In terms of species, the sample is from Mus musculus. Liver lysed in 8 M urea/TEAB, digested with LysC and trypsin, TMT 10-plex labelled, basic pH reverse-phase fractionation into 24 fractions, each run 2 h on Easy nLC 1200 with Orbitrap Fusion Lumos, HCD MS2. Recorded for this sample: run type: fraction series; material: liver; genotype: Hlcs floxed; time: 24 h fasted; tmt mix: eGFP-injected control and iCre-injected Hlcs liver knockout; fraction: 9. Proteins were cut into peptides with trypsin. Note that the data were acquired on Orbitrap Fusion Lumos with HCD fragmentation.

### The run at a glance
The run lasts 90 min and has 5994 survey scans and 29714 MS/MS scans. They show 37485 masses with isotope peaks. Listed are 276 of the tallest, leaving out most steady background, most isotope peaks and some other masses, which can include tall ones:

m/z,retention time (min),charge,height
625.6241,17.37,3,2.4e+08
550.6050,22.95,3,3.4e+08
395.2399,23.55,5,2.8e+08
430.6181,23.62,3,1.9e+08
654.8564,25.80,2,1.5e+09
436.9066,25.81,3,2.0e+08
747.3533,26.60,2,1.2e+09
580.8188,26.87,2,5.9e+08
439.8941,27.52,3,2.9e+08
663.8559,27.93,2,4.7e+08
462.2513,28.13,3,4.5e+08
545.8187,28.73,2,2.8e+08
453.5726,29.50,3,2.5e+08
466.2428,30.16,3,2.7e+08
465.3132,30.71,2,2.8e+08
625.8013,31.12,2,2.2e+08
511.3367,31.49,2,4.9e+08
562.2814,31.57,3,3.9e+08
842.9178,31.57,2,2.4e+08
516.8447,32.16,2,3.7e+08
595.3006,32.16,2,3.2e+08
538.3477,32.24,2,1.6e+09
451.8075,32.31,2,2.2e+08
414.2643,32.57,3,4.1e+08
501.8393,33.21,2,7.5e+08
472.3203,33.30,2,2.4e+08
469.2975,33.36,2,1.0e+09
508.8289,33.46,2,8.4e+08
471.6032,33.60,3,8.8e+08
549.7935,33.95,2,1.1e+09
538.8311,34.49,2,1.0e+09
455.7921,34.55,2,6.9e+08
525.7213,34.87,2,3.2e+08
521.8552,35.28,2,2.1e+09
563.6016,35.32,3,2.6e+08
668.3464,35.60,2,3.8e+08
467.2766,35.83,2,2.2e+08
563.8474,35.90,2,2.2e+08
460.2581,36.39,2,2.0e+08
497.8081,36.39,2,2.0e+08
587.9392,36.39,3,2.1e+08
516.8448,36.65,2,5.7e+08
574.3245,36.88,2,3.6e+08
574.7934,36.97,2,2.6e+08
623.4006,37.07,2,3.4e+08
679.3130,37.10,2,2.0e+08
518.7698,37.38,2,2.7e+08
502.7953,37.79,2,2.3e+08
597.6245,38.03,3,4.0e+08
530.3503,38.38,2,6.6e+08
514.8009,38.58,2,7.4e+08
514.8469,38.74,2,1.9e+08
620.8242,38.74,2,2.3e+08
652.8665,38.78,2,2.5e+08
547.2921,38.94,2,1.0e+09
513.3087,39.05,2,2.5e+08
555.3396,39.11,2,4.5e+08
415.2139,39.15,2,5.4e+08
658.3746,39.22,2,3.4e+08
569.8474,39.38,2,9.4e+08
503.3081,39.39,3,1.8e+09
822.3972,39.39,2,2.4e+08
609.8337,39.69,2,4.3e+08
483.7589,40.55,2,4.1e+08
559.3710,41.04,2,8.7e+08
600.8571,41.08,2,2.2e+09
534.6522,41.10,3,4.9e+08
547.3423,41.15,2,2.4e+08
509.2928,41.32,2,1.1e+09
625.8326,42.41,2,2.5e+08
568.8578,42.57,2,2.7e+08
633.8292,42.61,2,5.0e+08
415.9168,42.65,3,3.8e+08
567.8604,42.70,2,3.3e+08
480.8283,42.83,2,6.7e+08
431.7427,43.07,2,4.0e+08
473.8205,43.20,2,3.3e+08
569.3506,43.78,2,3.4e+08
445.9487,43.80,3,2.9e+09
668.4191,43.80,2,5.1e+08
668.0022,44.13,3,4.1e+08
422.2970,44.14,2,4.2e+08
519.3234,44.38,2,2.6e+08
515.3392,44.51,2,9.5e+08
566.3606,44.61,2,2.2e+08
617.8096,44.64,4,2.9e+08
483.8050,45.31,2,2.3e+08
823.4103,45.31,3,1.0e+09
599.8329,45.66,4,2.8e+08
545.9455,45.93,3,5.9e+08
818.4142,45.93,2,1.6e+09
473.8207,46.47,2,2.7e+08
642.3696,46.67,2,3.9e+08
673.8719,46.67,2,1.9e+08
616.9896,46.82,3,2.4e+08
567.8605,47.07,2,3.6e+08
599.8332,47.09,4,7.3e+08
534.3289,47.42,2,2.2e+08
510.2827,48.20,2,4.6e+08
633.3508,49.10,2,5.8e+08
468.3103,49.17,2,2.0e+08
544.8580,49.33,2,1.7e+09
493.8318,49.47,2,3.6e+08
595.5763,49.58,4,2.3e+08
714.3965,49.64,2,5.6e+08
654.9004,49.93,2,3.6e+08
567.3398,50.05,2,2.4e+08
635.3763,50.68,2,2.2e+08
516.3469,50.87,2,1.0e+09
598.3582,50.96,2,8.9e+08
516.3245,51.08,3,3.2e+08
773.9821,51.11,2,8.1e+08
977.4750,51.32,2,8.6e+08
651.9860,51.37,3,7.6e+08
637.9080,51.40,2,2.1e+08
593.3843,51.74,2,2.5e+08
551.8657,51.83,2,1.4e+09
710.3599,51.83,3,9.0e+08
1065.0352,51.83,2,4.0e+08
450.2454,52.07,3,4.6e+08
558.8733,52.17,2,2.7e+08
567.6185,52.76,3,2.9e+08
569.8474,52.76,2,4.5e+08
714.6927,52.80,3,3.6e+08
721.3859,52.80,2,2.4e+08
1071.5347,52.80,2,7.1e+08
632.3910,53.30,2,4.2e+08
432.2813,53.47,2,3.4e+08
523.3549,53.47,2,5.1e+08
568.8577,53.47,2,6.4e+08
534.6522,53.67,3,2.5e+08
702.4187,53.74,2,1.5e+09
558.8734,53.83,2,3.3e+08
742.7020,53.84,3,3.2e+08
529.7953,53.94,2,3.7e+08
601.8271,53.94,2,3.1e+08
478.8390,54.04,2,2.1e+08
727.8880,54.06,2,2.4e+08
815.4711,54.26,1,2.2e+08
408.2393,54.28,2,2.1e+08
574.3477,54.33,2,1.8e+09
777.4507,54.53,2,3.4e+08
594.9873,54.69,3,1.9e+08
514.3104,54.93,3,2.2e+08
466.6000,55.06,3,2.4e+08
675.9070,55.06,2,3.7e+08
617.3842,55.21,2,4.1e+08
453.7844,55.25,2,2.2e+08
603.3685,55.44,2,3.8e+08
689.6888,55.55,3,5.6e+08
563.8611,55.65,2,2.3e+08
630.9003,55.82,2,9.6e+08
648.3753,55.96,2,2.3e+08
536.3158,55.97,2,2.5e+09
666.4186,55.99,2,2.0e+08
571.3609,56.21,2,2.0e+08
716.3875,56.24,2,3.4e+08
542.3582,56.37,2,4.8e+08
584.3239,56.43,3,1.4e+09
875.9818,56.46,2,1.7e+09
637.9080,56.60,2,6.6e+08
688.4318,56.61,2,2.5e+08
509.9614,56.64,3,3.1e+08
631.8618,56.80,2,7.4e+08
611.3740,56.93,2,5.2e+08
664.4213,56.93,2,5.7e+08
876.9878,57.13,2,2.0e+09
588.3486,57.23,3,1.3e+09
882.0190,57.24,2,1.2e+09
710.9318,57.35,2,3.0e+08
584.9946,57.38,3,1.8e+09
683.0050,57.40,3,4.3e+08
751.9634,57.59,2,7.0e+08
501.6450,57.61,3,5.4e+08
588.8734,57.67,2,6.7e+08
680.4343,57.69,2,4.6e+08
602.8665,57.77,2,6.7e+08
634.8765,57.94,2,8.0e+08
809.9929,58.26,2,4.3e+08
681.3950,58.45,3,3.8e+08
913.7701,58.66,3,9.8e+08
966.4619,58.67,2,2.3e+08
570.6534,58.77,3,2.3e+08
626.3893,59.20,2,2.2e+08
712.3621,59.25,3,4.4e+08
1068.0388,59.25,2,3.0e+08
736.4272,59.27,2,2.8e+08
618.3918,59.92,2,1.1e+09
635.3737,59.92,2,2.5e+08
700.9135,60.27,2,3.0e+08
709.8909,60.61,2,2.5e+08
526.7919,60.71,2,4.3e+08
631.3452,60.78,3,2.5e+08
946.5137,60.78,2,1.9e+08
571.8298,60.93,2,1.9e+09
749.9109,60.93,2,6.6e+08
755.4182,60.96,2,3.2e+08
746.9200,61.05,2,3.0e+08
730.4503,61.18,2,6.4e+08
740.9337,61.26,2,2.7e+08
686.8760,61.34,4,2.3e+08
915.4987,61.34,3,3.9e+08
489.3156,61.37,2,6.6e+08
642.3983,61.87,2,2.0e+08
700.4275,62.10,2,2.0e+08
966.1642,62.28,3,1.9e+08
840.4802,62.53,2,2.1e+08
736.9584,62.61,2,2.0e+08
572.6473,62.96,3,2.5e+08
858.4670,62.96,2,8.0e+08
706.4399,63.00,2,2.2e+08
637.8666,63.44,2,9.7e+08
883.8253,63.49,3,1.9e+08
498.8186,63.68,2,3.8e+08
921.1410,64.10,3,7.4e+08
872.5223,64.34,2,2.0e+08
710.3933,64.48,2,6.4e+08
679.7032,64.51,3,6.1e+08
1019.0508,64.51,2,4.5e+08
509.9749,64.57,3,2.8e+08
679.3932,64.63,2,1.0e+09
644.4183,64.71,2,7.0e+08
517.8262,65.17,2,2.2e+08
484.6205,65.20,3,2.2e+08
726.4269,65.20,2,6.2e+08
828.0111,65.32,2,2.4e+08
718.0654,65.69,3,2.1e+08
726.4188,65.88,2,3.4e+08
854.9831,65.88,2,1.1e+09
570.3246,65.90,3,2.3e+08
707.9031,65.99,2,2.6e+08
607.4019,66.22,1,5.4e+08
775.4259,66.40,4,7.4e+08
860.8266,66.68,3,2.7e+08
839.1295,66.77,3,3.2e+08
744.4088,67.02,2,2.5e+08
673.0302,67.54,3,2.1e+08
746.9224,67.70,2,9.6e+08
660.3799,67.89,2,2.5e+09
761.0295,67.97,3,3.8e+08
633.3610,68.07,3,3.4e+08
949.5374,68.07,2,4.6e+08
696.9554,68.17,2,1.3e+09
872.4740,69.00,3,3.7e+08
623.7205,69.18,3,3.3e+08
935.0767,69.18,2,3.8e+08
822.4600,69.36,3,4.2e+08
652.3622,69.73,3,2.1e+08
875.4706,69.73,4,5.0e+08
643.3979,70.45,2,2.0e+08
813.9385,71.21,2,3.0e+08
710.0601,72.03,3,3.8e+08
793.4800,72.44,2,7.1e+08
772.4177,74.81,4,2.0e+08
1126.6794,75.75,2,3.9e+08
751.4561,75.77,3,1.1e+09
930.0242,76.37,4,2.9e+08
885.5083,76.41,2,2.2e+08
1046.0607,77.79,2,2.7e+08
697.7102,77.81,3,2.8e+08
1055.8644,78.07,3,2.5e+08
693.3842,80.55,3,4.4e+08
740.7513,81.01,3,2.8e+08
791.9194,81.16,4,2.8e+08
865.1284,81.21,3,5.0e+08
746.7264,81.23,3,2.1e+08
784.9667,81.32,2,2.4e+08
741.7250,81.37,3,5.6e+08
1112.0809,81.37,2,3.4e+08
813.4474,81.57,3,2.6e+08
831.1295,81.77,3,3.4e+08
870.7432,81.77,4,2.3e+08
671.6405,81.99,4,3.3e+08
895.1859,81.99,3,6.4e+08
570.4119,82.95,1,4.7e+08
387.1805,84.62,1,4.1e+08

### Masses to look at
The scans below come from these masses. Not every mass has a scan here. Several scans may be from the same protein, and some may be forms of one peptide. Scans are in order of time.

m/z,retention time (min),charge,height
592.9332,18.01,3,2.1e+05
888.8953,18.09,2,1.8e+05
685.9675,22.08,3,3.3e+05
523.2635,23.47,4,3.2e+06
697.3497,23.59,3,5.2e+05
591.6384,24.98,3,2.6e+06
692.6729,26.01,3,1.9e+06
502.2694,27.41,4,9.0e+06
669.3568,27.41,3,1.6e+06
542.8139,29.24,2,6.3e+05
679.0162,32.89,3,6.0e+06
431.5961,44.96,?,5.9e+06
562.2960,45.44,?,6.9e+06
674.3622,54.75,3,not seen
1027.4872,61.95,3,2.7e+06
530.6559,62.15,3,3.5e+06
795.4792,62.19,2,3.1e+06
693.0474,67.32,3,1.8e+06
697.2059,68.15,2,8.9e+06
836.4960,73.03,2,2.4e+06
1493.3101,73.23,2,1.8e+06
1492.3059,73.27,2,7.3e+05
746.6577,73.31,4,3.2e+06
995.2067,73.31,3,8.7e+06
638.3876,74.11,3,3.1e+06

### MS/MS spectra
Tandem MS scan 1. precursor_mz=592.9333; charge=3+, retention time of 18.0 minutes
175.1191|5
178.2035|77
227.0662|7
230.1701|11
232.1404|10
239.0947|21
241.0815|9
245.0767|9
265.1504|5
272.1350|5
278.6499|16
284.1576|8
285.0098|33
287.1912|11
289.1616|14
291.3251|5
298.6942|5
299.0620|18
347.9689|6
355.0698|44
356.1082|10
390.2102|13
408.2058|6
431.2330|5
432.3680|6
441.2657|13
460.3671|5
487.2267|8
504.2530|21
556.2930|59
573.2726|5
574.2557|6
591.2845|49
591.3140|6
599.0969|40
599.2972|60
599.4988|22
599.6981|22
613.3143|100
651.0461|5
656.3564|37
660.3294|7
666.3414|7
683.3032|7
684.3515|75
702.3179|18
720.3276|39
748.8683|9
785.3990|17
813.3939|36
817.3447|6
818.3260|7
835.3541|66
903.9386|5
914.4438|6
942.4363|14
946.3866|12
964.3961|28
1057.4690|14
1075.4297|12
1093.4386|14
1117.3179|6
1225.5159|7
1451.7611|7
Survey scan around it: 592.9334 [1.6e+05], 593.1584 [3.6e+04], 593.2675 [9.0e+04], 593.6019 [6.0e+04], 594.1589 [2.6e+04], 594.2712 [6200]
Assignment: [TMT6plex]-GPGDGAEEDESNTGGR
Estimated probability: 99%
Other candidates: nothing close
Annotated peaks:
y1: 175.12
int ED-H2O: 227.07
whole tag: 230.17
y2: 232.14
int ED: 245.08
y3-NH3: 272.14
b1: 287.19
y3: 289.16
y4: 390.21
b3: 441.27
y5-NH3: 487.23
y5: 504.25
b4: 556.29
y6-H2O: 573.27
y6-NH3: 574.26
y6: 591.28
b5: 613.31
a6: 656.36
b6-H2O: 666.34
b6: 684.35
y7-H2O: 702.32
y7: 720.33
a7: 785.40
b7: 813.39
y8-H2O: 817.34
y8-NH3: 818.33
y8: 835.35
a8: 914.44
b8: 942.44
y9-H2O: 946.39
y9: 964.40
b9: 1057.47
y10-H2O: 1075.43
y10: 1093.44

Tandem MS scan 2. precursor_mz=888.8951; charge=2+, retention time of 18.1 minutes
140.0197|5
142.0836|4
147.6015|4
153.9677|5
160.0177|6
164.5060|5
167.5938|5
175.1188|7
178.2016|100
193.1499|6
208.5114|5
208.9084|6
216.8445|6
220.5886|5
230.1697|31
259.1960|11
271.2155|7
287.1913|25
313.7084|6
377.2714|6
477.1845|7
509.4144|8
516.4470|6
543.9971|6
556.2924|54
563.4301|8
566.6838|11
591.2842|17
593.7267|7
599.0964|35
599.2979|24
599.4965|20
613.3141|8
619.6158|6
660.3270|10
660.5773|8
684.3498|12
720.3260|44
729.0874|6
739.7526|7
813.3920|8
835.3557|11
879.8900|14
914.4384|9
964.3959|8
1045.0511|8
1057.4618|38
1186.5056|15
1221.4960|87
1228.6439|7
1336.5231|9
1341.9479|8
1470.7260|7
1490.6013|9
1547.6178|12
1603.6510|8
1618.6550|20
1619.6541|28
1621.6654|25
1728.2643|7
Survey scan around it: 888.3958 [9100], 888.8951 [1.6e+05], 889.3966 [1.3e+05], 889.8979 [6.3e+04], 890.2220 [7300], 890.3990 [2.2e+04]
The same neutral mass as scan 1, in a different charge state and at about the same time. Shared peaks include scan 1's b6, b7, b9, y1, y6, y7, y8 and y9.
Assignment: [TMT6plex]-GPGDGAEEDESNTGGR
Estimated probability: 99%
Other candidates: nothing close
Annotated peaks:
y1: 175.12
whole tag: 230.17
a1: 259.20
b1: 287.19
b4: 556.29
y6: 591.28
b5: 613.31
b6: 684.35
y7: 720.33
b7: 813.39
y8: 835.36
parent-H2O^2+: 879.89
y9: 964.40
b9: 1057.46
b10: 1186.51
y12: 1221.50
y13: 1336.52
y15: 1490.60

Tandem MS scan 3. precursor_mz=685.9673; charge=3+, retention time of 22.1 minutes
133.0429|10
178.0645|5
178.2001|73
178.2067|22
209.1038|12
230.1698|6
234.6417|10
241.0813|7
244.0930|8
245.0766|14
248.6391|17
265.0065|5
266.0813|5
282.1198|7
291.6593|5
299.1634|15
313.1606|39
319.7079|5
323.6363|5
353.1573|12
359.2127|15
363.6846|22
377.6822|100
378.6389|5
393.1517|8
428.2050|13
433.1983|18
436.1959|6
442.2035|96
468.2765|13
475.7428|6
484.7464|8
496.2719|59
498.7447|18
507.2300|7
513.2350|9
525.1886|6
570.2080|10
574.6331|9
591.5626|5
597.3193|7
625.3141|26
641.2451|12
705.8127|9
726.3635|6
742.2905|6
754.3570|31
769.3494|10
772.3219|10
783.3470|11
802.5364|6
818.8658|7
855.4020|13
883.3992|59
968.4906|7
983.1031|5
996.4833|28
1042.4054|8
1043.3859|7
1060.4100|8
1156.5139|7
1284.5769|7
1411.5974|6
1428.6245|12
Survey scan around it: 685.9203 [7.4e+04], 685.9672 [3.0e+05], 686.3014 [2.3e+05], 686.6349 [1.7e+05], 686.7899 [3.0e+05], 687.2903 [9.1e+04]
Assignment: [TMT6plex]-EHEEELC[Carbamidomethyl]QSGHATGQD
Estimated probability: 99%
Other candidates: nothing close
Annotated peaks:
C(cam) immonium: 133.04
int HA: 209.10
whole tag: 230.17
y2-H2O: 244.09
y2-NH3: 245.08
b2^2+: 248.64
int SGH: 282.12
b3^2+: 313.16
int SGHA: 353.16
b1: 359.21
b4^2+: 377.68
b5-H2O^2+: 433.20
b5^2+: 442.20
a2: 468.28
b2: 496.27
b6^2+: 498.74
a3: 597.32
b3: 625.31
b10-H2O^2+: 705.81
a4: 726.36
b4: 754.36
y8: 772.32
b11^2+: 783.35
b12^2+: 818.87
a5: 855.40
b5: 883.40
a6: 968.49
b6: 996.48
y10-H2O: 1042.41
y10-NH3: 1043.39
y10: 1060.41
b7: 1156.51
b8: 1284.58
b10-NH3: 1411.60
b10: 1428.62

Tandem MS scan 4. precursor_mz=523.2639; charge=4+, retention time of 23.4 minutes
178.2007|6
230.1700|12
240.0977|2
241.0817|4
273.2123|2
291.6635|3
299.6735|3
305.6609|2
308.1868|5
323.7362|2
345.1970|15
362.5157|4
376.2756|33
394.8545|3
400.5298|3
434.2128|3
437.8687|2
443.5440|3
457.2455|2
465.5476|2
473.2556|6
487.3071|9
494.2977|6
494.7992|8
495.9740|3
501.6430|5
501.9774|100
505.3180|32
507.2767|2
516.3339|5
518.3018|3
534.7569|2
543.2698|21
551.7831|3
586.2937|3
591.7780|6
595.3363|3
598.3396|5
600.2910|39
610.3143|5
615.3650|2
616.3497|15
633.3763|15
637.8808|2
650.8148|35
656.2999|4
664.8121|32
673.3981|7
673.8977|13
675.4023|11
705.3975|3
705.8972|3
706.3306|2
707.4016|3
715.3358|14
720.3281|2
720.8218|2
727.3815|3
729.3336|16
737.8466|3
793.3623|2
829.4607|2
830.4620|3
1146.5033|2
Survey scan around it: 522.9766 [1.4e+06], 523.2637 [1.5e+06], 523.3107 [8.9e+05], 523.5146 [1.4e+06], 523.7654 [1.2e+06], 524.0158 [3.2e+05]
Assignment: [TMT6plex]-DQHFRGDNEEQEK[TMT6plex]
Estimated probability: 99%
Other candidates: nothing close
Annotated peaks:
whole tag: 230.17
b3^2+: 305.66
y3-H2O^2+: 308.19
b1: 345.20
b7^3+: 362.52
y1: 376.28
b8^3+: 400.53
b9^3+: 443.54
b5^2+: 457.25
b2: 473.26
y2-H2O: 487.31
y2: 505.32
b7-NH3^2+: 534.76
b7^2+: 543.27
b8-NH3^2+: 591.78
b8^2+: 600.29
b3: 610.31
y3-H2O: 615.37
y3-NH3: 616.35
y3: 633.38
b9-NH3^2+: 656.30
b9^2+: 664.81
b10-H2O^2+: 720.33
b10-NH3^2+: 720.82
b10^2+: 729.33
b11^2+: 793.36

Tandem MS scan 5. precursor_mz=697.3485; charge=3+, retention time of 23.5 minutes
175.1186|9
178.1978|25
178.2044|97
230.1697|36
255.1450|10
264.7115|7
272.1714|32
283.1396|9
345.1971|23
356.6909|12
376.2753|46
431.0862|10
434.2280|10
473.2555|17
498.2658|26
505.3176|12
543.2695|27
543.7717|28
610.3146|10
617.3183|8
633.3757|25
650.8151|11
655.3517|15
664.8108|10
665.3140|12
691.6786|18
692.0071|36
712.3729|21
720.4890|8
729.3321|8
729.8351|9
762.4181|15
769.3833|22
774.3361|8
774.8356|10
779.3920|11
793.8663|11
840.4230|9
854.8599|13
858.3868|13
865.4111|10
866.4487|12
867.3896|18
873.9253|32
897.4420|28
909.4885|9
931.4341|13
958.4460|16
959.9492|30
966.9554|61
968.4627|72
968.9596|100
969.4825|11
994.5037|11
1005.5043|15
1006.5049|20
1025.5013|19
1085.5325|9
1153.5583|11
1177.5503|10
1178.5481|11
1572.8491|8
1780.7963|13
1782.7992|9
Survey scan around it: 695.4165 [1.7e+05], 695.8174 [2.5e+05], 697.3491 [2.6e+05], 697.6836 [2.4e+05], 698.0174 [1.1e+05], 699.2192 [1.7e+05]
Same neutral mass as scan 4, in a different charge state and at about the same time. Recurring here: that scan's b2, b3, b7^2+, b9^2+, b10^2+, y1, y2 and y3.
Assignment: [TMT6plex]-DQHFRGDNEEQEK[TMT6plex]
Estimated probability: 99%
Other candidates: nothing close
Annotated peaks:
whole tag: 230.17
b1: 345.20
y1: 376.28
b2: 473.26
y2: 505.32
b7^2+: 543.27
b7^2+ 13C: 543.77
b3: 610.31
y3: 633.38
b9^2+: 664.81
b9^2+ 13C: 665.31
parent-NH3^3+: 691.68
parent-NH3^3+ 13C: 692.01
b10^2+: 729.33
b10^2+ 13C: 729.84
y4: 762.42
y6: 1005.50
b7: 1085.53
y8: 1177.55
y8 13C: 1178.55

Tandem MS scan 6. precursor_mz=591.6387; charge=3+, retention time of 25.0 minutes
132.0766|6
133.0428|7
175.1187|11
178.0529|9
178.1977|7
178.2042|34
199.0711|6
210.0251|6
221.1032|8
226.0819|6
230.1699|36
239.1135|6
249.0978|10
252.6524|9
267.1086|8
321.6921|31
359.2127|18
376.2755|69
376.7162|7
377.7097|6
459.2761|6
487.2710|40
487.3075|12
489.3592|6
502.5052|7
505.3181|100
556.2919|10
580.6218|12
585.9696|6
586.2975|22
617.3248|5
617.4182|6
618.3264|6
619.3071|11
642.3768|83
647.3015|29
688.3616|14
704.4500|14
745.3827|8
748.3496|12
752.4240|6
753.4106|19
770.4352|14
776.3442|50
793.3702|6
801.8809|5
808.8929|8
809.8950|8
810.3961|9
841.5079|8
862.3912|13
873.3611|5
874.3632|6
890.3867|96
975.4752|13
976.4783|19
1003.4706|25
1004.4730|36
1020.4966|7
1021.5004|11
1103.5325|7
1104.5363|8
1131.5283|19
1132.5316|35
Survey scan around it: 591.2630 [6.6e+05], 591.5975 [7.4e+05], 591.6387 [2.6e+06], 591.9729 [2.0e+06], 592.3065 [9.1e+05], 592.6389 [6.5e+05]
Assignment: [TMT6plex]-EQC[Carbamidomethyl]ENLQHEK[TMT6plex]
Estimated probability: 99%
Other candidates: nothing close
Annotated peaks:
C(cam) immonium: 133.04
whole tag: 230.17
int HE-CO: 239.11
int HE-H2O: 249.10
int HE: 267.11
y3^2+: 321.69
b1: 359.21
y1: 376.28
y4-H2O^2+: 376.72
a2: 459.28
b2: 487.27
y2-H2O: 487.31
y2: 505.32
a3: 619.31
y3: 642.38
b3: 647.30
a4: 748.35
y4-H2O: 752.42
y4-NH3: 753.41
y4: 770.44
b4: 776.34
a5: 862.39
b5-NH3: 873.36
b5-NH3 13C: 874.36
b5: 890.39
a6: 975.48
b6: 1003.47
a7: 1103.53
a7 13C: 1104.54
b7: 1131.53

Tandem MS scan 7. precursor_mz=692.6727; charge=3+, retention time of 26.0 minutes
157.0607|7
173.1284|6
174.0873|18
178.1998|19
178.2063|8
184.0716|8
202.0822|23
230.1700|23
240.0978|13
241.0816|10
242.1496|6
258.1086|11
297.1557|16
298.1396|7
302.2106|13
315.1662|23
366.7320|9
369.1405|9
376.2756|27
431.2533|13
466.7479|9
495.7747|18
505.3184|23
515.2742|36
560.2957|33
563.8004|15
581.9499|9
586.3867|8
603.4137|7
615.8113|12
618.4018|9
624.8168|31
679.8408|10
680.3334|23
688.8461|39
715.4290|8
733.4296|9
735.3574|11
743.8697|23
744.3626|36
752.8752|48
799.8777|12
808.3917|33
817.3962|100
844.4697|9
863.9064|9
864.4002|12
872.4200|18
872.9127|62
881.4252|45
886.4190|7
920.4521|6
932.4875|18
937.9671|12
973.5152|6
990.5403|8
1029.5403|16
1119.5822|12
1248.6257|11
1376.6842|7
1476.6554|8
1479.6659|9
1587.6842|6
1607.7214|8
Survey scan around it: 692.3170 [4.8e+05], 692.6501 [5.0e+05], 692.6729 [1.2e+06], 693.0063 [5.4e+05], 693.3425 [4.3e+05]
Assignment: NSLQEQQEEEEEARK[TMT6plex]
Estimated probability: 99%
Other candidates: nothing close
Annotated peaks:
a2: 174.09
b2-H2O: 184.07
b2: 202.08
whole tag: 230.17
int QE-H2O: 240.10
int LQ: 242.15
int QE: 258.11
b3-H2O: 297.16
b3-NH3: 298.14
y3^2+: 302.21
b3: 315.17
y4^2+: 366.73
y1: 376.28
y5^2+: 431.25
y6^2+: 495.77
y7^2+: 560.30
y3-NH3: 586.39
y3: 603.41
y8-H2O^2+: 615.81
y8^2+: 624.82
y9-H2O^2+: 679.84
y9-NH3^2+: 680.33
y9^2+: 688.85
y4-NH3: 715.43
y10-H2O^2+: 743.87
y10-NH3^2+: 744.36
y10^2+: 752.88
y11-H2O^2+: 808.39
y11^2+: 817.40
y5-NH3: 844.47
y12-H2O^2+: 872.42
y12-NH3^2+: 872.91
y12^2+: 881.43
y13^2+: 937.97
y6-NH3: 973.52
y6: 990.54
y7: 1119.58
y8: 1248.63
y9: 1376.68

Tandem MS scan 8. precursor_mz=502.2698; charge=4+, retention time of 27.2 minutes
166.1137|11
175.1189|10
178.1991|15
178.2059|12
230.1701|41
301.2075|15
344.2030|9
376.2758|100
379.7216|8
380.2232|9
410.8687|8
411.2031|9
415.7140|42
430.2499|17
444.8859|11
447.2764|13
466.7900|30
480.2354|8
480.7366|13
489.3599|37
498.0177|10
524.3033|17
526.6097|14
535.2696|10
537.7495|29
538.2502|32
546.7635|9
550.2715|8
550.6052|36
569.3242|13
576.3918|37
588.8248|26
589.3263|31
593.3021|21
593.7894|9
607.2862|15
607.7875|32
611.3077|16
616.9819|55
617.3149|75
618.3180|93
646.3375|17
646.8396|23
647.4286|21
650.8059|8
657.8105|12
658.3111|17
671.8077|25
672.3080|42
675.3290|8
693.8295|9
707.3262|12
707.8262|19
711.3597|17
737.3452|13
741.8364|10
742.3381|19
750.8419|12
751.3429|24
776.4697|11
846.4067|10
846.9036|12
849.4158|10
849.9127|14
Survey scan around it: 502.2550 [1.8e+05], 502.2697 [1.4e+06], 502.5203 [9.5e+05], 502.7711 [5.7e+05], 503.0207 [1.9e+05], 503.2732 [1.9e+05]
Assignment: [TMT6plex]-AEREDEDREASLK[TMT6plex]
Estimated probability: 99%
Other candidates: nothing close
Annotated peaks:
whole tag: 230.17
b1: 301.21
y1: 376.28
y5-NH3^2+: 380.22
b8^3+: 410.87
b8^3+ 13C: 411.20
b5^2+: 415.71
b2: 430.25
y6^2+: 466.79
b6^2+: 480.24
y2: 489.36
parent-NH3^4+: 498.02
y7^2+: 524.30
b7^2+: 537.75
b7^2+ 13C: 538.25
b3-NH3: 569.32
y3: 576.39
y8^2+: 588.82
y8^2+ 13C: 589.33
b8-NH3^2+: 607.29
y9^2+: 646.34
y9^2+ 13C: 646.84
y4: 647.43
b9-NH3^2+: 671.81
b10-NH3^2+: 707.33
b10-NH3^2+ 13C: 707.83
b11-NH3^2+: 750.84
y5: 776.47

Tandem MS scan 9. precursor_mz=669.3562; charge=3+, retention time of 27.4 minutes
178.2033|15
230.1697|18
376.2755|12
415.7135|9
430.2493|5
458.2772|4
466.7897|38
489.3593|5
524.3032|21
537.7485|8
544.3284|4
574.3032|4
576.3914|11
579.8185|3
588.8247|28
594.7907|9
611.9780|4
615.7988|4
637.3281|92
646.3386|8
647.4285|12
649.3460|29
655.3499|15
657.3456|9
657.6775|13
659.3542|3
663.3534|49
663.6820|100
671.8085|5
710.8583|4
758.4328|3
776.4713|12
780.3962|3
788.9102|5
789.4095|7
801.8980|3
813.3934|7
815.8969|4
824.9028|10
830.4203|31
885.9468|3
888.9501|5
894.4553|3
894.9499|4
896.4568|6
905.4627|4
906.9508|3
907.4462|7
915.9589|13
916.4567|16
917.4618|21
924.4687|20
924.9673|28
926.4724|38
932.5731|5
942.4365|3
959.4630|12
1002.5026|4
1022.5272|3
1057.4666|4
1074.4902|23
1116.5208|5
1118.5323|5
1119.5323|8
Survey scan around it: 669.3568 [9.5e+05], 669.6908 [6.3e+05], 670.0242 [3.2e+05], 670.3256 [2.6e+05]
Same neutral mass as scan 8, in a different charge state and at about the same time. Shared peaks include scan 8's y2, y3, y4, y5, y6^2+, y7^2+, y8^2+ and y9^2+.
Assignment: [TMT6plex]-AEREDEDREASLK[TMT6plex]
Estimated probability: 99%
Other candidates: nothing close
Annotated peaks:
whole tag: 230.17
y1: 376.28
b5^2+: 415.71
b2: 430.25
y6-NH3^2+: 458.28
y6^2+: 466.79
y2: 489.36
y7^2+: 524.30
b7^2+: 537.75
y3: 576.39
y8-H2O^2+: 579.82
y8^2+: 588.82
b8^2+: 615.80
y9-H2O^2+: 637.33
y9^2+: 646.34
y4: 647.43
parent-H2O^3+: 663.35
parent-NH3^3+: 663.68
b9-NH3^2+: 671.81
y10^2+: 710.86
y5: 776.47
y11-NH3^2+: 780.40
y11^2+: 788.91
y11^2+ 13C: 789.41
b5-NH3: 813.39
b12^2+: 815.90
b5: 830.42
y6: 932.57
b6-NH3: 942.44
b6: 959.46
b7-NH3: 1057.47
b7: 1074.49

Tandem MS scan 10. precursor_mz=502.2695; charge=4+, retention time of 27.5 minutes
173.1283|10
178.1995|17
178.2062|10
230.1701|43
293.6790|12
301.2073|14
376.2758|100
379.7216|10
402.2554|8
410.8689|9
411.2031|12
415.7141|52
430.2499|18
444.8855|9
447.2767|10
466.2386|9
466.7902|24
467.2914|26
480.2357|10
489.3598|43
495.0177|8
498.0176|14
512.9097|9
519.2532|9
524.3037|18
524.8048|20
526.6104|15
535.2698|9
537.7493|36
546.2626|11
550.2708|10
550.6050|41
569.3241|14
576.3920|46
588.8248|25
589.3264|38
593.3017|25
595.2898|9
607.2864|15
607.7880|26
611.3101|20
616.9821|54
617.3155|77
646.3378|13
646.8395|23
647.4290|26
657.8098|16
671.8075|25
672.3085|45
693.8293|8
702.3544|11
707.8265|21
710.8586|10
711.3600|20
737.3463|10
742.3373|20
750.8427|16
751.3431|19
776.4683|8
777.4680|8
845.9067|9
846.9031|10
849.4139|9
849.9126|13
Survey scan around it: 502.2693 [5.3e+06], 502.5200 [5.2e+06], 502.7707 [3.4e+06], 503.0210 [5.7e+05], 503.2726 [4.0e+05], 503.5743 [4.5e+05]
The same precursor as scan 8 and at about the same time. Recurring here: that scan's y2, y3, y4, y5, y6^2+, y7^2+, y8^2+ and y9^2+.
Assignment: [TMT6plex]-AEREDEDREASLK[TMT6plex]
Estimated probability: 99%
Other candidates: nothing close
Annotated peaks:
whole tag: 230.17
b3^2+: 293.68
b1: 301.21
y1: 376.28
a2: 402.26
b8^3+: 410.87
b8^3+ 13C: 411.20
b5^2+: 415.71
b2: 430.25
y6^2+: 466.79
y6^2+ 13C: 467.29
b6^2+: 480.24
y2: 489.36
parent-NH3^4+: 498.02
y7^2+: 524.30
y7^2+ 13C: 524.80
b7^2+: 537.75
b3-NH3: 569.32
y3: 576.39
y8^2+: 588.82
b8-NH3^2+: 607.29
y9^2+: 646.34
y4: 647.43
b9-NH3^2+: 671.81
y10^2+: 710.86
b11-NH3^2+: 750.84
b11-NH3^2+ 13C: 751.34
y5: 776.47

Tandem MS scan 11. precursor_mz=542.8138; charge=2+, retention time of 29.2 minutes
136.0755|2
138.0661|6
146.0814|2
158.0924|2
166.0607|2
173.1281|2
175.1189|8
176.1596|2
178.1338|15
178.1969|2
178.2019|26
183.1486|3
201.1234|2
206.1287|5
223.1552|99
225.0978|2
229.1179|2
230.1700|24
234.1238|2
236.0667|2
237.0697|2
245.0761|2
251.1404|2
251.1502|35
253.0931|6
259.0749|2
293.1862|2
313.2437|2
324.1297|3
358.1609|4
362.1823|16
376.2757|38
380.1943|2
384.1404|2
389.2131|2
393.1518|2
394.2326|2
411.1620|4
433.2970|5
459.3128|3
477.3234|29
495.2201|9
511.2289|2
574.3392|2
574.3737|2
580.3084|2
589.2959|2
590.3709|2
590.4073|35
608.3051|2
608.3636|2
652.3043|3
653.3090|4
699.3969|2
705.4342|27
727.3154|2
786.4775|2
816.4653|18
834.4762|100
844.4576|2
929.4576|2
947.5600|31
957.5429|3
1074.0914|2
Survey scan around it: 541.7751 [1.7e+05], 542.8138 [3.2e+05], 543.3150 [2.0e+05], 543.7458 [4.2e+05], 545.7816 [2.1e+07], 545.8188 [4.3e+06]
Assignment: HIEDLTK[TMT6plex]
Estimated probability: 99%
Other candidates: nothing close
Annotated peaks:
int DL-CO: 201.12
a2: 223.16
int DL: 229.12
whole tag: 230.17
int ED: 245.08
b2: 251.15
int IED: 358.16
b3-H2O: 362.18
y1: 376.28
b3: 380.19
y2-H2O: 459.31
y2: 477.32
b4: 495.22
a5: 580.31
y3: 590.41
b5: 608.31
y4: 705.43
y5-H2O: 816.47
y5: 834.48
y6: 947.56

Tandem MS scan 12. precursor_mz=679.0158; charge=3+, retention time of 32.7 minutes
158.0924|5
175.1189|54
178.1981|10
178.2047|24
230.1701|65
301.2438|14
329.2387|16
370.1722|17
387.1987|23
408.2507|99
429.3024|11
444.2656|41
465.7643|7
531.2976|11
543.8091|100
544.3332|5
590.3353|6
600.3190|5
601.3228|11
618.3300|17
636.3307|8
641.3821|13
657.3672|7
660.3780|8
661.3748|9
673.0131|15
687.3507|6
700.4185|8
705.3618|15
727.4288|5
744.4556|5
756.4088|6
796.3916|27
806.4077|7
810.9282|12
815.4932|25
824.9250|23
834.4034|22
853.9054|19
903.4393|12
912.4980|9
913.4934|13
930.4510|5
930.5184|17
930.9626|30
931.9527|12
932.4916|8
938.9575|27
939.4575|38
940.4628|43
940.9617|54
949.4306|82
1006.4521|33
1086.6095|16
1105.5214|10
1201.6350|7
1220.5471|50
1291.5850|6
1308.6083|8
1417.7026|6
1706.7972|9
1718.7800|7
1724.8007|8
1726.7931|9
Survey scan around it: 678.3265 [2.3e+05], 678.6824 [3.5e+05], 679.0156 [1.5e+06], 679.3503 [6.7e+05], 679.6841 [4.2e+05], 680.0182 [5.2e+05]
Assignment: [TMT6plex]-VDSSSEDGVDAK[TMT6plex]PDR
Estimated probability: 99%
Other candidates: nothing close
Annotated peaks:
y1-NH3: 158.09
y1: 175.12
whole tag: 230.17
a1: 301.24
b1: 329.24
y3-NH3: 370.17
y3: 387.20
y5^2+: 408.25
int AK[TMT6plex]: 429.30
b2: 444.27
y6^2+: 465.76
b3: 531.30
y8^2+: 543.81
int DAK[TMT6plex]: 544.33
a4: 590.34
b4-H2O: 600.32
y9^2+: 601.32
b4: 618.33
int DAK[TMT6plex]P: 641.38
parent-H2O^3+: 673.01
b5-H2O: 687.35
b5: 705.36
y4-NH3: 727.43
y4: 744.46
y13^2+: 796.39
a6: 806.41
y5: 815.49
b12^2+: 824.93
b6: 834.40
y14^2+: 853.91
y6-NH3: 913.49
y6: 930.52
b14^2+: 930.96
b7: 949.43
b8: 1006.45
y8: 1086.61
b9: 1105.52
y9: 1201.64
b10: 1220.55
b11: 1291.59
y11: 1417.70
y14: 1706.80

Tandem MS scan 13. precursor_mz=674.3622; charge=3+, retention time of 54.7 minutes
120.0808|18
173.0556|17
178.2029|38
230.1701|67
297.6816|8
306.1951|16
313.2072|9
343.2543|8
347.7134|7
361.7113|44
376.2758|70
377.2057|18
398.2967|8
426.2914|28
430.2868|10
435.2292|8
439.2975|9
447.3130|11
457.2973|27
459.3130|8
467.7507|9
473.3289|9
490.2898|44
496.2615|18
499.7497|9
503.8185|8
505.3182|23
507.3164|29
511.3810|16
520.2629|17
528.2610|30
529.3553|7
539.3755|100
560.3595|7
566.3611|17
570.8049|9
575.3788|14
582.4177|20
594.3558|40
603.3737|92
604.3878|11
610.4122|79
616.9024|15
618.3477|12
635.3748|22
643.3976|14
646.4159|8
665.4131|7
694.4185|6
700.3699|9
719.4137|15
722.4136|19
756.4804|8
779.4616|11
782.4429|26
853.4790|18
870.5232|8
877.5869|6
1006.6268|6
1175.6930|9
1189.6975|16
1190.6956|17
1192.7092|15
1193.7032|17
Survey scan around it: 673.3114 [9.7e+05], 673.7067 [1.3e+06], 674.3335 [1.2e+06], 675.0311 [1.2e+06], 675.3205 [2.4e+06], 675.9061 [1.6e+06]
Assignment: [TMT6plex]-LNHQM[Oxidation]EGLAFQMK[TMT6plex]
Estimated probability: 99%
Other candidates: nothing close
Annotated peaks:
F immonium: 120.08
whole tag: 230.17
b3^2+: 297.68
b1: 343.25
b4^2+: 361.71
y1: 376.28
b5^2+: 435.23
b2: 457.30
y2-NH3: 490.29
b6^2+: 499.75
y2: 507.32
b7^2+: 528.26
a3: 566.36
b3: 594.36
y3-NH3: 618.35
y3: 635.37
a4: 694.42
b4: 722.41
y4: 782.44
y5: 853.48

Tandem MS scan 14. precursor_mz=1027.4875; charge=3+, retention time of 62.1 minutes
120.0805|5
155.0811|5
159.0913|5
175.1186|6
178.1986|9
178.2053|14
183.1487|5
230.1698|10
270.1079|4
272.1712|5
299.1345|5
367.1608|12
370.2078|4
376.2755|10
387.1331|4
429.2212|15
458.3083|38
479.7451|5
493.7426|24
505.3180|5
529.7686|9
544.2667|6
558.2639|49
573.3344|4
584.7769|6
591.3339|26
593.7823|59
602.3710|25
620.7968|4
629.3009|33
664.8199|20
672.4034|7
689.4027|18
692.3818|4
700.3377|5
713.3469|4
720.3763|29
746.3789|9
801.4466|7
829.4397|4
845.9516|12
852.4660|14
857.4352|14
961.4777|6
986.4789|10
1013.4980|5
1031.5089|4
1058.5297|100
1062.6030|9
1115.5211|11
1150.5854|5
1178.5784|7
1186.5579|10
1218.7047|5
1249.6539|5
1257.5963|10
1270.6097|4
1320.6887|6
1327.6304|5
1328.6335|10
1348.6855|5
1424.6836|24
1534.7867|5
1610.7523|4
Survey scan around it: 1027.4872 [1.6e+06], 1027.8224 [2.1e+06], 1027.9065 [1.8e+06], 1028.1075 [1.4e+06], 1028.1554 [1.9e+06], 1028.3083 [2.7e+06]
Assignment: [TMT6plex]-FVDEHEEAAAAAGEPGPDPC[Carbamidomethyl]EVDGLLR
Estimated probability: 99%
Other candidates: nothing close
Annotated peaks:
F immonium: 120.08
int PG: 155.08
y1: 175.12
whole tag: 230.17
int GPD: 270.11
int PGPD: 367.16
int PC[Carbamidomethyl]E: 387.13
b5^2+: 429.22
y4: 458.31
b6^2+: 493.74
y9^2+: 529.77
b7^2+: 558.26
y5: 573.33
b8-H2O^2+: 584.78
b3: 591.33
b8^2+: 593.78
b9^2+: 629.30
b10^2+: 664.82
y6: 672.40
a4: 692.38
b11^2+: 700.34
b4: 720.38
y7: 801.45
a5: 829.44
b5: 857.44
y8: 961.48
b6: 986.48
y9: 1058.53
b7: 1115.52
b8: 1186.56
b9: 1257.60
y11: 1270.61
y12: 1327.63
b10: 1328.63
y13: 1424.68
y15: 1610.75

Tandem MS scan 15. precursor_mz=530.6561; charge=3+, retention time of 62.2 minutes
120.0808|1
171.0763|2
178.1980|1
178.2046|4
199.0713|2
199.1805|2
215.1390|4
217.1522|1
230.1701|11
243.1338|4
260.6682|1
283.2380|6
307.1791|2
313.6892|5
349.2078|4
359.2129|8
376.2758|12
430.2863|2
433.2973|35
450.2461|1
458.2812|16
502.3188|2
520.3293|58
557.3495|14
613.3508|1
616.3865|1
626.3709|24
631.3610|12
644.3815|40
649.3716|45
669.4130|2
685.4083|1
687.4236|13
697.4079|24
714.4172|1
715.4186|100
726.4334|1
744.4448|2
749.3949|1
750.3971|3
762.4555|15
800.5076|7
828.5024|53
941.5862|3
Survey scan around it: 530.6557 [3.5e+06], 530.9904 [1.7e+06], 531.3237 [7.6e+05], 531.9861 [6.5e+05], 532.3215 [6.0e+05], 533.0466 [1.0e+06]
Assignment: [TMT6plex]-EVVSAIIESGK[TMT6plex]
Estimated probability: 99%
Other candidates: nothing close
Annotated peaks:
int IE-CO: 215.14
y2^2+: 217.15
whole tag: 230.17
int IE: 243.13
y3^2+: 260.67
b1: 359.21
y1: 376.28
a2: 430.29
y2: 433.30
b2: 458.28
y3-H2O: 502.32
y3: 520.33
b3: 557.35
a4: 616.39
b4-H2O: 626.37
y4-H2O: 631.36
b4: 644.38
y4: 649.37
a5: 687.42
b5-H2O: 697.41
b5: 715.42
y5-H2O: 744.44
y5: 762.46
a6: 800.51
b6: 828.50
b7: 941.59

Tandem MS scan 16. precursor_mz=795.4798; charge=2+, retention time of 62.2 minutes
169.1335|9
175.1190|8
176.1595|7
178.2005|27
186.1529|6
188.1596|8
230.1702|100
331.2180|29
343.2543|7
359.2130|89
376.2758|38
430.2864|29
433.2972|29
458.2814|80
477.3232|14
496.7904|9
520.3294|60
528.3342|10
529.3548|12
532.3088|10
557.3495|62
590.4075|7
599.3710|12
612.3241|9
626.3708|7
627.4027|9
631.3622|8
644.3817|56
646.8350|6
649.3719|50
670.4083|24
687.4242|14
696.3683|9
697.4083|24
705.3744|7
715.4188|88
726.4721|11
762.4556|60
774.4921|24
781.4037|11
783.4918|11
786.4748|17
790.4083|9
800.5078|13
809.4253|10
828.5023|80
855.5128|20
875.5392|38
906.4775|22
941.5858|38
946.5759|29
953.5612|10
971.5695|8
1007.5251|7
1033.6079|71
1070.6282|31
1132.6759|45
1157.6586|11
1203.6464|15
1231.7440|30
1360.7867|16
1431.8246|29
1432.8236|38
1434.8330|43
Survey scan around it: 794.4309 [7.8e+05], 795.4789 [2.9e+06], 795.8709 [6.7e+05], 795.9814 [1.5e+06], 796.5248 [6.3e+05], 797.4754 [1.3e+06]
The same neutral mass as scan 15, in a different charge state and at about the same time. The peaks in common include scan 15's b5, b6, b7, y1, y2, y3, y4 and y5.
Assignment: [TMT6plex]-EVVSAIIESGK[TMT6plex]
Estimated probability: 99%
Other candidates: nothing close
Annotated peaks:
whole tag: 230.17
a1: 331.22
b1: 359.21
y1: 376.28
a2: 430.29
y2: 433.30
b2: 458.28
y3: 520.33
a3: 529.35
b3: 557.35
b4-H2O: 626.37
y4-H2O: 631.36
b4: 644.38
y4: 649.37
a5: 687.42
b5-H2O: 697.41
b5: 715.42
y5: 762.46
parent-H2O^2+: 786.47
a6: 800.51
b6: 828.50
y6: 875.54
b7: 941.59
y7: 946.58
y8: 1033.61
b8: 1070.63
y9: 1132.68
b9: 1157.66
y10: 1231.74

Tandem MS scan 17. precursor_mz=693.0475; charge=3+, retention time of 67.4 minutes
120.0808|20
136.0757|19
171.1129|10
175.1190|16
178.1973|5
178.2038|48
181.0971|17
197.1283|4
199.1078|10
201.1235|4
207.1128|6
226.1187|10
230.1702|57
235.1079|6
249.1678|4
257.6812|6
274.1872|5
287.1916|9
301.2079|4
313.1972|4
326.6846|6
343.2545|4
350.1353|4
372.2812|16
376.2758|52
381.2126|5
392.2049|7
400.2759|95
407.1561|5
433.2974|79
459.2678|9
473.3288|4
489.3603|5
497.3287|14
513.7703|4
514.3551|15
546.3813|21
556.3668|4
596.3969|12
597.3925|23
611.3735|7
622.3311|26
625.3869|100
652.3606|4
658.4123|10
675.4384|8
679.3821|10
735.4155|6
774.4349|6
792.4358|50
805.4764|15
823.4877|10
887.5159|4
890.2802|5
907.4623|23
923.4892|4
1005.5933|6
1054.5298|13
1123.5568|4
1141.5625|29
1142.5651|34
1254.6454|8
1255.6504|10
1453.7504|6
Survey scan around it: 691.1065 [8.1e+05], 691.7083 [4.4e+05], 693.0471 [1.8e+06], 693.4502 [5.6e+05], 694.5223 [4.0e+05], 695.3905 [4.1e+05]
Assignment: [TMT6plex]-GLPQPTISFDGIYANVR
Estimated probability: 99%
Other candidates: nothing close
Annotated peaks:
F immonium: 120.08
Y immonium: 136.08
int GI: 171.11
y1: 175.12
int PT-H2O: 181.10
int PT: 199.11
int IS: 201.12
int SF-CO: 207.11
int PQ: 226.12
whole tag: 230.17
int SF: 235.11
y2: 274.19
b1: 287.19
int SFD: 350.14
a2: 372.28
b2: 400.28
int SFDG: 407.16
y4: 459.27
b3: 497.33
a4: 597.39
y5: 622.33
b4: 625.39
y6: 735.42
y7: 792.44
b6-H2O: 805.48
b6: 823.49
y8: 907.46
b8-H2O: 1005.59
y9: 1054.53
y10-H2O: 1123.56
y10: 1141.56
y10 13C: 1142.57
y11: 1254.65
y11 13C: 1255.65

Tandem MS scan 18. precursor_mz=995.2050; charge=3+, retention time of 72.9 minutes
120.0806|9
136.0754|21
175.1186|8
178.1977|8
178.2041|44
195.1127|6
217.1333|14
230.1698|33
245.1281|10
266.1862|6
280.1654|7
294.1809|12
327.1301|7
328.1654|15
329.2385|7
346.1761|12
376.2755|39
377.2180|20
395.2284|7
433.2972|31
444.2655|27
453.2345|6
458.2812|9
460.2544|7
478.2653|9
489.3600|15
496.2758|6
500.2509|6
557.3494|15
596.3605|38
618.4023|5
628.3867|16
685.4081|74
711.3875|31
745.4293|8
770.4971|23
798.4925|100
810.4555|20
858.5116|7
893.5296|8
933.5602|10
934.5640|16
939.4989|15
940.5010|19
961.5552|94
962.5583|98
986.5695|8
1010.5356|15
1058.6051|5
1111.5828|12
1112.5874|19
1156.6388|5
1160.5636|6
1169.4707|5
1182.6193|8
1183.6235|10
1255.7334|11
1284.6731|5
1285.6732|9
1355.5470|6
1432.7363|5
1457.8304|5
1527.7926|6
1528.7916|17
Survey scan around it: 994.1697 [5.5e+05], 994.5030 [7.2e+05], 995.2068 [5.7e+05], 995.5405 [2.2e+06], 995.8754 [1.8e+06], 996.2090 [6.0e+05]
Assignment: [TMT6plex]-VDIAGIYPPVTTPFTATAEVDYGK[TMT6plex]
Estimated probability: 99%
Other candidates: nothing close
Annotated peaks:
F immonium: 120.08
Y immonium: 136.08
int PP: 195.11
int PF-CO: 217.13
whole tag: 230.17
int PF: 245.13
int PPV: 294.18
int TPF-H2O: 328.17
b1: 329.24
int TPF: 346.18
y1: 376.28
int PPVT: 395.23
y2: 433.30
b2: 444.27
int PPVTT: 496.28
b3: 557.35
y3: 596.36
b4: 628.39
b5: 685.41
y4: 711.39
a6: 770.50
b6: 798.49
y5: 810.46
a7: 933.56
y6: 939.50
b7: 961.56
b7 13C: 962.56
y7: 1010.54
b8: 1058.61
y8: 1111.58
y9: 1182.62
y9 13C: 1183.62
y12: 1527.79

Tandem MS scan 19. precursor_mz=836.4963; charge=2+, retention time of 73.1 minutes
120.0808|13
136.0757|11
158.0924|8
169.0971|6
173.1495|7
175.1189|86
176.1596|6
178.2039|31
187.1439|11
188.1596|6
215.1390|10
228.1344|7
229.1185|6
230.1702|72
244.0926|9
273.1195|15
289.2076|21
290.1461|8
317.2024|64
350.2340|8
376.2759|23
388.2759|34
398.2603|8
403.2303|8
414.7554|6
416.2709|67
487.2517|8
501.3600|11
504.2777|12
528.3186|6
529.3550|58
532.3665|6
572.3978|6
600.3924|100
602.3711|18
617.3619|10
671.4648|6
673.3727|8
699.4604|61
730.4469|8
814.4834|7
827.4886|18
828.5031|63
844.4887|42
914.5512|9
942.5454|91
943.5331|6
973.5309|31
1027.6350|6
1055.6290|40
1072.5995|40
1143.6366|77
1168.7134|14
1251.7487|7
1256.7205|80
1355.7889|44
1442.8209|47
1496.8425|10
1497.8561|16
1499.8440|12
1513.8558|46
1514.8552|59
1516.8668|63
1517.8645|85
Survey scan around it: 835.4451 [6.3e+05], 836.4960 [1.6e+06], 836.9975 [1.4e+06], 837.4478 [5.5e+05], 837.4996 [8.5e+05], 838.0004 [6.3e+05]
Assignment: [TMT6plex]-SVLAVENLLTLDR
Estimated probability: 99%
Other candidates: nothing close
Annotated peaks:
y1-NH3: 158.09
y1: 175.12
int LT-CO: 187.14
int LT: 215.14
int NL: 228.13
int VE: 229.12
whole tag: 230.17
int EN: 244.09
y2-NH3: 273.12
a1: 289.21
y2: 290.15
b1: 317.20
a2: 388.28
b2-H2O: 398.26
y3: 403.23
b2: 416.27
y4-NH3: 487.25
a3: 501.36
y4: 504.28
b3: 529.36
a4: 572.40
b4: 600.39
y5: 617.36
a5: 671.46
b5: 699.46
y6: 730.45
parent-H2O^2+: 827.49
b6: 828.50
y7: 844.49
a7: 914.55
b7: 942.55
y8: 973.53
a8: 1027.64
b8: 1055.63
y9: 1072.60
y10: 1143.64
b9: 1168.71
b10-H2O: 1251.75
y11: 1256.72
y12: 1355.79

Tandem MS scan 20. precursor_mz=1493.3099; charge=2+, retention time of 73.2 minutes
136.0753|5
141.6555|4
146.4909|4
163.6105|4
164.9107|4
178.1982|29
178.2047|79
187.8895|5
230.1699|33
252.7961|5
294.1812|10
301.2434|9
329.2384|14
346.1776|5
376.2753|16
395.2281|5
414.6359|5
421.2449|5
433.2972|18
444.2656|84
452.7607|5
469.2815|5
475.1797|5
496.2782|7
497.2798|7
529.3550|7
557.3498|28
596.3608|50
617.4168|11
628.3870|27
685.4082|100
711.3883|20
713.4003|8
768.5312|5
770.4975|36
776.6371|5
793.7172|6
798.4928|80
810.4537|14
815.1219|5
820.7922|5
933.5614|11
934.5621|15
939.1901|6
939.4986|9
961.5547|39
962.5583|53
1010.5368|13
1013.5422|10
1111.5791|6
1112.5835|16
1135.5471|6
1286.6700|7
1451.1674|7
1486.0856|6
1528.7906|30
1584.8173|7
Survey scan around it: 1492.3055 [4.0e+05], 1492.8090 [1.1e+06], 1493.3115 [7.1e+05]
Assignment: [TMT6plex]-VDIAGIYPPVTTPFTATAEVDYGK[TMT6plex] selected as M+2
Estimated probability: 99%
Other candidates: nothing close
Annotated peaks:
Y immonium: 136.08
whole tag: 230.17
int PPV: 294.18
a1: 301.24
b1: 329.24
int TPF: 346.18
y1: 376.28
int PPVT: 395.23
y2: 433.30
b2: 444.27
int PPVTT: 496.28
a3: 529.36
b3: 557.35
y3: 596.36
b4: 628.39
b5: 685.41
y4: 711.39
a6: 770.50
b6: 798.49
y5: 810.45
a7: 933.56
a7 13C: 934.56
y6: 939.50
b7: 961.55
b7 13C: 962.56
y7: 1010.54
y8: 1111.58
y8 13C: 1112.58

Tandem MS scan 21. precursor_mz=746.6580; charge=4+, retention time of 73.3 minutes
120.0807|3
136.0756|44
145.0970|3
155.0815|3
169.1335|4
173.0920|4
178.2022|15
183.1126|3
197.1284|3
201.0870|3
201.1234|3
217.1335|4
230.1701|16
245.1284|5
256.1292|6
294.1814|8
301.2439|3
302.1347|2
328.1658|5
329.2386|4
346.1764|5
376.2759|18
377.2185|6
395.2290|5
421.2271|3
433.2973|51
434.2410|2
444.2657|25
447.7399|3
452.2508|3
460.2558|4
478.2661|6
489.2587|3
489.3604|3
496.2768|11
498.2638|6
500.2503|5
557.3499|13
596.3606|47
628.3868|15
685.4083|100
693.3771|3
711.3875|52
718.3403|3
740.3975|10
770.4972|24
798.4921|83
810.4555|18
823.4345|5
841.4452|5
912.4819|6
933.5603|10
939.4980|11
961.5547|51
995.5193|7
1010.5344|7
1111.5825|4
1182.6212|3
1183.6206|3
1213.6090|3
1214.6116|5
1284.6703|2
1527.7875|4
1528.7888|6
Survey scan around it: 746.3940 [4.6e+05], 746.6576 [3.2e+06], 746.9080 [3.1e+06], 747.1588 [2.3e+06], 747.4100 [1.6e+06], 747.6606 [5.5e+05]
The same neutral mass as scan 18, in a different charge state and at about the same time. The peaks in common include scan 18's y3, y4, y5, y6, y7, y8, y9 and y12.
Assignment: [TMT6plex]-VDIAGIYPPVTTPFTATAEVDYGK[TMT6plex]
Estimated probability: 99%
Other candidates: nothing close
Annotated peaks:
F immonium: 120.08
Y immonium: 136.08
int TA-CO: 145.10
int TA-H2O: 155.08
int PV-CO: 169.13
int TA: 173.09
int VT-H2O: 183.11
int PV: 197.13
int AE: 201.09
int VT: 201.12
int PF-CO: 217.13
whole tag: 230.17
int PF: 245.13
int PPV: 294.18
a1: 301.24
int TAE: 302.13
int TPF-H2O: 328.17
b1: 329.24
int TPF: 346.18
y1: 376.28
int PPVT: 395.23
y2: 433.30
b2: 444.27
int PPVTT: 496.28
b3: 557.35
y3: 596.36
b4: 628.39
b5: 685.41
y4-H2O: 693.38
y4: 711.39
a6: 770.50
b6: 798.49
y5: 810.46
a7: 933.56
y6: 939.50
b7: 961.55
y7: 1010.53
y8: 1111.58
y9: 1182.62
y9 13C: 1183.62
y12: 1527.79
y12 13C: 1528.79

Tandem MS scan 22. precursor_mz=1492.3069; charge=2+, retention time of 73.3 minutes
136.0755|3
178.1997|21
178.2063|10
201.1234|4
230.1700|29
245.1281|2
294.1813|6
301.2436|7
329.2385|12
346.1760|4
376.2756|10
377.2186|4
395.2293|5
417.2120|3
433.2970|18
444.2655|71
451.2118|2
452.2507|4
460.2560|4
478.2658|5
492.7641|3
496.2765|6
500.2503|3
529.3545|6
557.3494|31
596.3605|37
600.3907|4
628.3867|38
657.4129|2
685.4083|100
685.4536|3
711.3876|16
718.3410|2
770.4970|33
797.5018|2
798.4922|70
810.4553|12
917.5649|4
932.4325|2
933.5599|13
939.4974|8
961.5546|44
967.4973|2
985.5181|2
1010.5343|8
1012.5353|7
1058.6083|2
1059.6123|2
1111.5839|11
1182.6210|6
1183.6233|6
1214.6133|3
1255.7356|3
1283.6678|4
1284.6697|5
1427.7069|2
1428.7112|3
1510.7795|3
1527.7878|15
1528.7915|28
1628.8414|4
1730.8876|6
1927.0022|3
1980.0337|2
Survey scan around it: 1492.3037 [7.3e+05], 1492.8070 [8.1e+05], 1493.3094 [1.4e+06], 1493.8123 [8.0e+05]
The same neutral mass as scan 21, in a different charge state and at about the same time. The peaks in common include scan 21's y3, y4, y5, y6, y7, y8, y9 and y12.
Assignment: [TMT6plex]-VDIAGIYPPVTTPFTATAEVDYGK[TMT6plex]
Estimated probability: 99%
Other candidates: nothing close
Annotated peaks:
Y immonium: 136.08
int VT: 201.12
whole tag: 230.17
int PF: 245.13
int PPV: 294.18
a1: 301.24
b1: 329.24
int TPF: 346.18
y1: 376.28
int PPVT: 395.23
int PFTA: 417.21
y2: 433.30
b2: 444.27
int PPVTT: 496.28
a3: 529.35
b3: 557.35
y3: 596.36
a4: 600.39
b4: 628.39
a5: 657.41
b5: 685.41
y4: 711.39
a6: 770.50
b6: 798.49
y5: 810.46
a7: 933.56
y6: 939.50
b7: 961.55
y7: 1010.53
b8: 1058.61
b8 13C: 1059.61
y8: 1111.58
y9: 1182.62
y9 13C: 1183.62
y10: 1283.67
y10 13C: 1284.67
y12: 1527.79
y13: 1628.84

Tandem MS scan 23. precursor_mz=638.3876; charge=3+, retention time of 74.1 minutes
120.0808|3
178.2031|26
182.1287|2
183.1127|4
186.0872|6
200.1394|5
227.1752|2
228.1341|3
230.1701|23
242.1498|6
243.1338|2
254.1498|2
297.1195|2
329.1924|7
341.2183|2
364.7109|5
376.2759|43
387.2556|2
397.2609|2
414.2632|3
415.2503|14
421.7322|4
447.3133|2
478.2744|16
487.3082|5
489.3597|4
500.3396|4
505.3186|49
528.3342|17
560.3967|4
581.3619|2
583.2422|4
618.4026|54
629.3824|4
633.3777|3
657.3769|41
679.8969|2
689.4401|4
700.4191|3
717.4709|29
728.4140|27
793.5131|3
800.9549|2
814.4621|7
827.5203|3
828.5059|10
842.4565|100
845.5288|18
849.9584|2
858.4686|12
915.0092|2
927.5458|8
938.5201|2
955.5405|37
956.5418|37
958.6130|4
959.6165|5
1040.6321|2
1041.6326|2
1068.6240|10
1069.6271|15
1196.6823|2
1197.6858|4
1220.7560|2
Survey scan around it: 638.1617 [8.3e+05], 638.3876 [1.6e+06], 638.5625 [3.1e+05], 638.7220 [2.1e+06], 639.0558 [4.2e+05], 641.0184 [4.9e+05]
Assignment: [TMT6plex]-GQLEANLLQVLEK[TMT6plex]
Estimated probability: 99%
Other candidates: nothing close
Annotated peaks:
int AN: 186.09
int NL-CO: 200.14
int LL: 227.18
int NL: 228.13
whole tag: 230.17
int QL: 242.15
int LE: 243.13
int NLL: 341.22
y1: 376.28
a2: 387.26
y5-H2O^2+: 414.26
b2: 415.25
y2-H2O: 487.31
a3: 500.34
y2: 505.32
b3: 528.33
y3: 618.40
a4: 629.38
b4: 657.38
a5: 700.42
y4: 717.47
b5: 728.41
a6: 814.46
y5-H2O: 827.52
y5-NH3: 828.51
b6: 842.46
y5: 845.53
a7: 927.55
b7-NH3: 938.52
b7: 955.54
b7 13C: 956.54
y6: 958.61
a8: 1040.63
a8 13C: 1041.63
b8: 1068.62
b9: 1196.68
Likely also present: [TMT6plex]-IHTIVISVQHNEDITLEAMQEALK[TMT6plex] (5+), giving y2 489.36, y3 560.40, b3 581.36, y4 689.44, b5 793.51, b9 1220.76

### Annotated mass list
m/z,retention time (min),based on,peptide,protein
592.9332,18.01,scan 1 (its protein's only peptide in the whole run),[TMT6plex]-GPGDGAEEDESNTGGR,Cend1 (rests on one peptide)
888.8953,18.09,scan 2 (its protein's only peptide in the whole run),[TMT6plex]-GPGDGAEEDESNTGGR,Cend1 (rests on one peptide)
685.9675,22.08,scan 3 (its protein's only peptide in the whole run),[TMT6plex]-EHEEELC[Carbamidomethyl]QSGHATGQD,Gsdme (rests on one peptide)
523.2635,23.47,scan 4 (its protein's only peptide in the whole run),[TMT6plex]-DQHFRGDNEEQEK[TMT6plex],Ncbp2 (rests on one peptide)
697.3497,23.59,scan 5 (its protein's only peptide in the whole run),[TMT6plex]-DQHFRGDNEEQEK[TMT6plex],Ncbp2 (rests on one peptide)
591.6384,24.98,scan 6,[TMT6plex]-EQC[Carbamidomethyl]ENLQHEK[TMT6plex],Gcc2
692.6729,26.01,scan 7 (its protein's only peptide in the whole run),NSLQEQQEEEEEARK[TMT6plex],Myh10 (rests on one peptide)
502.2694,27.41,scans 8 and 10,[TMT6plex]-AEREDEDREASLK[TMT6plex],Kif13b
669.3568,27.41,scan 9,[TMT6plex]-AEREDEDREASLK[TMT6plex],Kif13b
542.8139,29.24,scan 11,HIEDLTK[TMT6plex],Gcc2
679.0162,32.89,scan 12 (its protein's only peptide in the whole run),[TMT6plex]-VDSSSEDGVDAK[TMT6plex]PDR,Casp7 (rests on one peptide)
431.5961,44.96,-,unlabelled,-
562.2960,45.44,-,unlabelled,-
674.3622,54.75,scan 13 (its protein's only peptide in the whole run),[TMT6plex]-LNHQM[Oxidation]EGLAFQMK[TMT6plex],Apoa4 (rests on one peptide)
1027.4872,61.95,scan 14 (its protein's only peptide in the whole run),[TMT6plex]-FVDEHEEAAAAAGEPGPDPC[Carbamidomethyl]EVDGLLR,Arpc5l (rests on one peptide)
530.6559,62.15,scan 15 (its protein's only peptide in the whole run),[TMT6plex]-EVVSAIIESGK[TMT6plex],Lancl2 (rests on one peptide)
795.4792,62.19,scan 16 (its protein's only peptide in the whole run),[TMT6plex]-EVVSAIIESGK[TMT6plex],Lancl2 (rests on one peptide)
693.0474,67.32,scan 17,[TMT6plex]-GLPQPTISFDGIYANVR,Atxn2
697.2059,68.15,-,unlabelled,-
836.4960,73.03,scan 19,[TMT6plex]-SVLAVENLLTLDR,Kif13b
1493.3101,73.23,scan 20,[TMT6plex]-VDIAGIYPPVTTPFTATAEVDYGK[TMT6plex] selected as M+2,Hoga1
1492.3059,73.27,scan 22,[TMT6plex]-VDIAGIYPPVTTPFTATAEVDYGK[TMT6plex],Hoga1
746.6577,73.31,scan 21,[TMT6plex]-VDIAGIYPPVTTPFTATAEVDYGK[TMT6plex],Hoga1
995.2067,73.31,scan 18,[TMT6plex]-VDIAGIYPPVTTPFTATAEVDYGK[TMT6plex],Hoga1
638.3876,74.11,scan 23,[TMT6plex]-GQLEANLLQVLEK[TMT6plex],-

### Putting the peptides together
- Scans 6 and 11: 2 peptides of GRIP and coiled-coil domain-containing protein 2 (Gcc2, Q8CHG3). These scans cover residues 459-468 and 1038-1044 of its 1680 residues.
- Scans 8, 9, 10 and 19: 2 peptides of Kinesin family member 13B (Kif13b, A0A286YCV9). These scans cover residues 551-563 and 1345-1357 of its 1847 residues.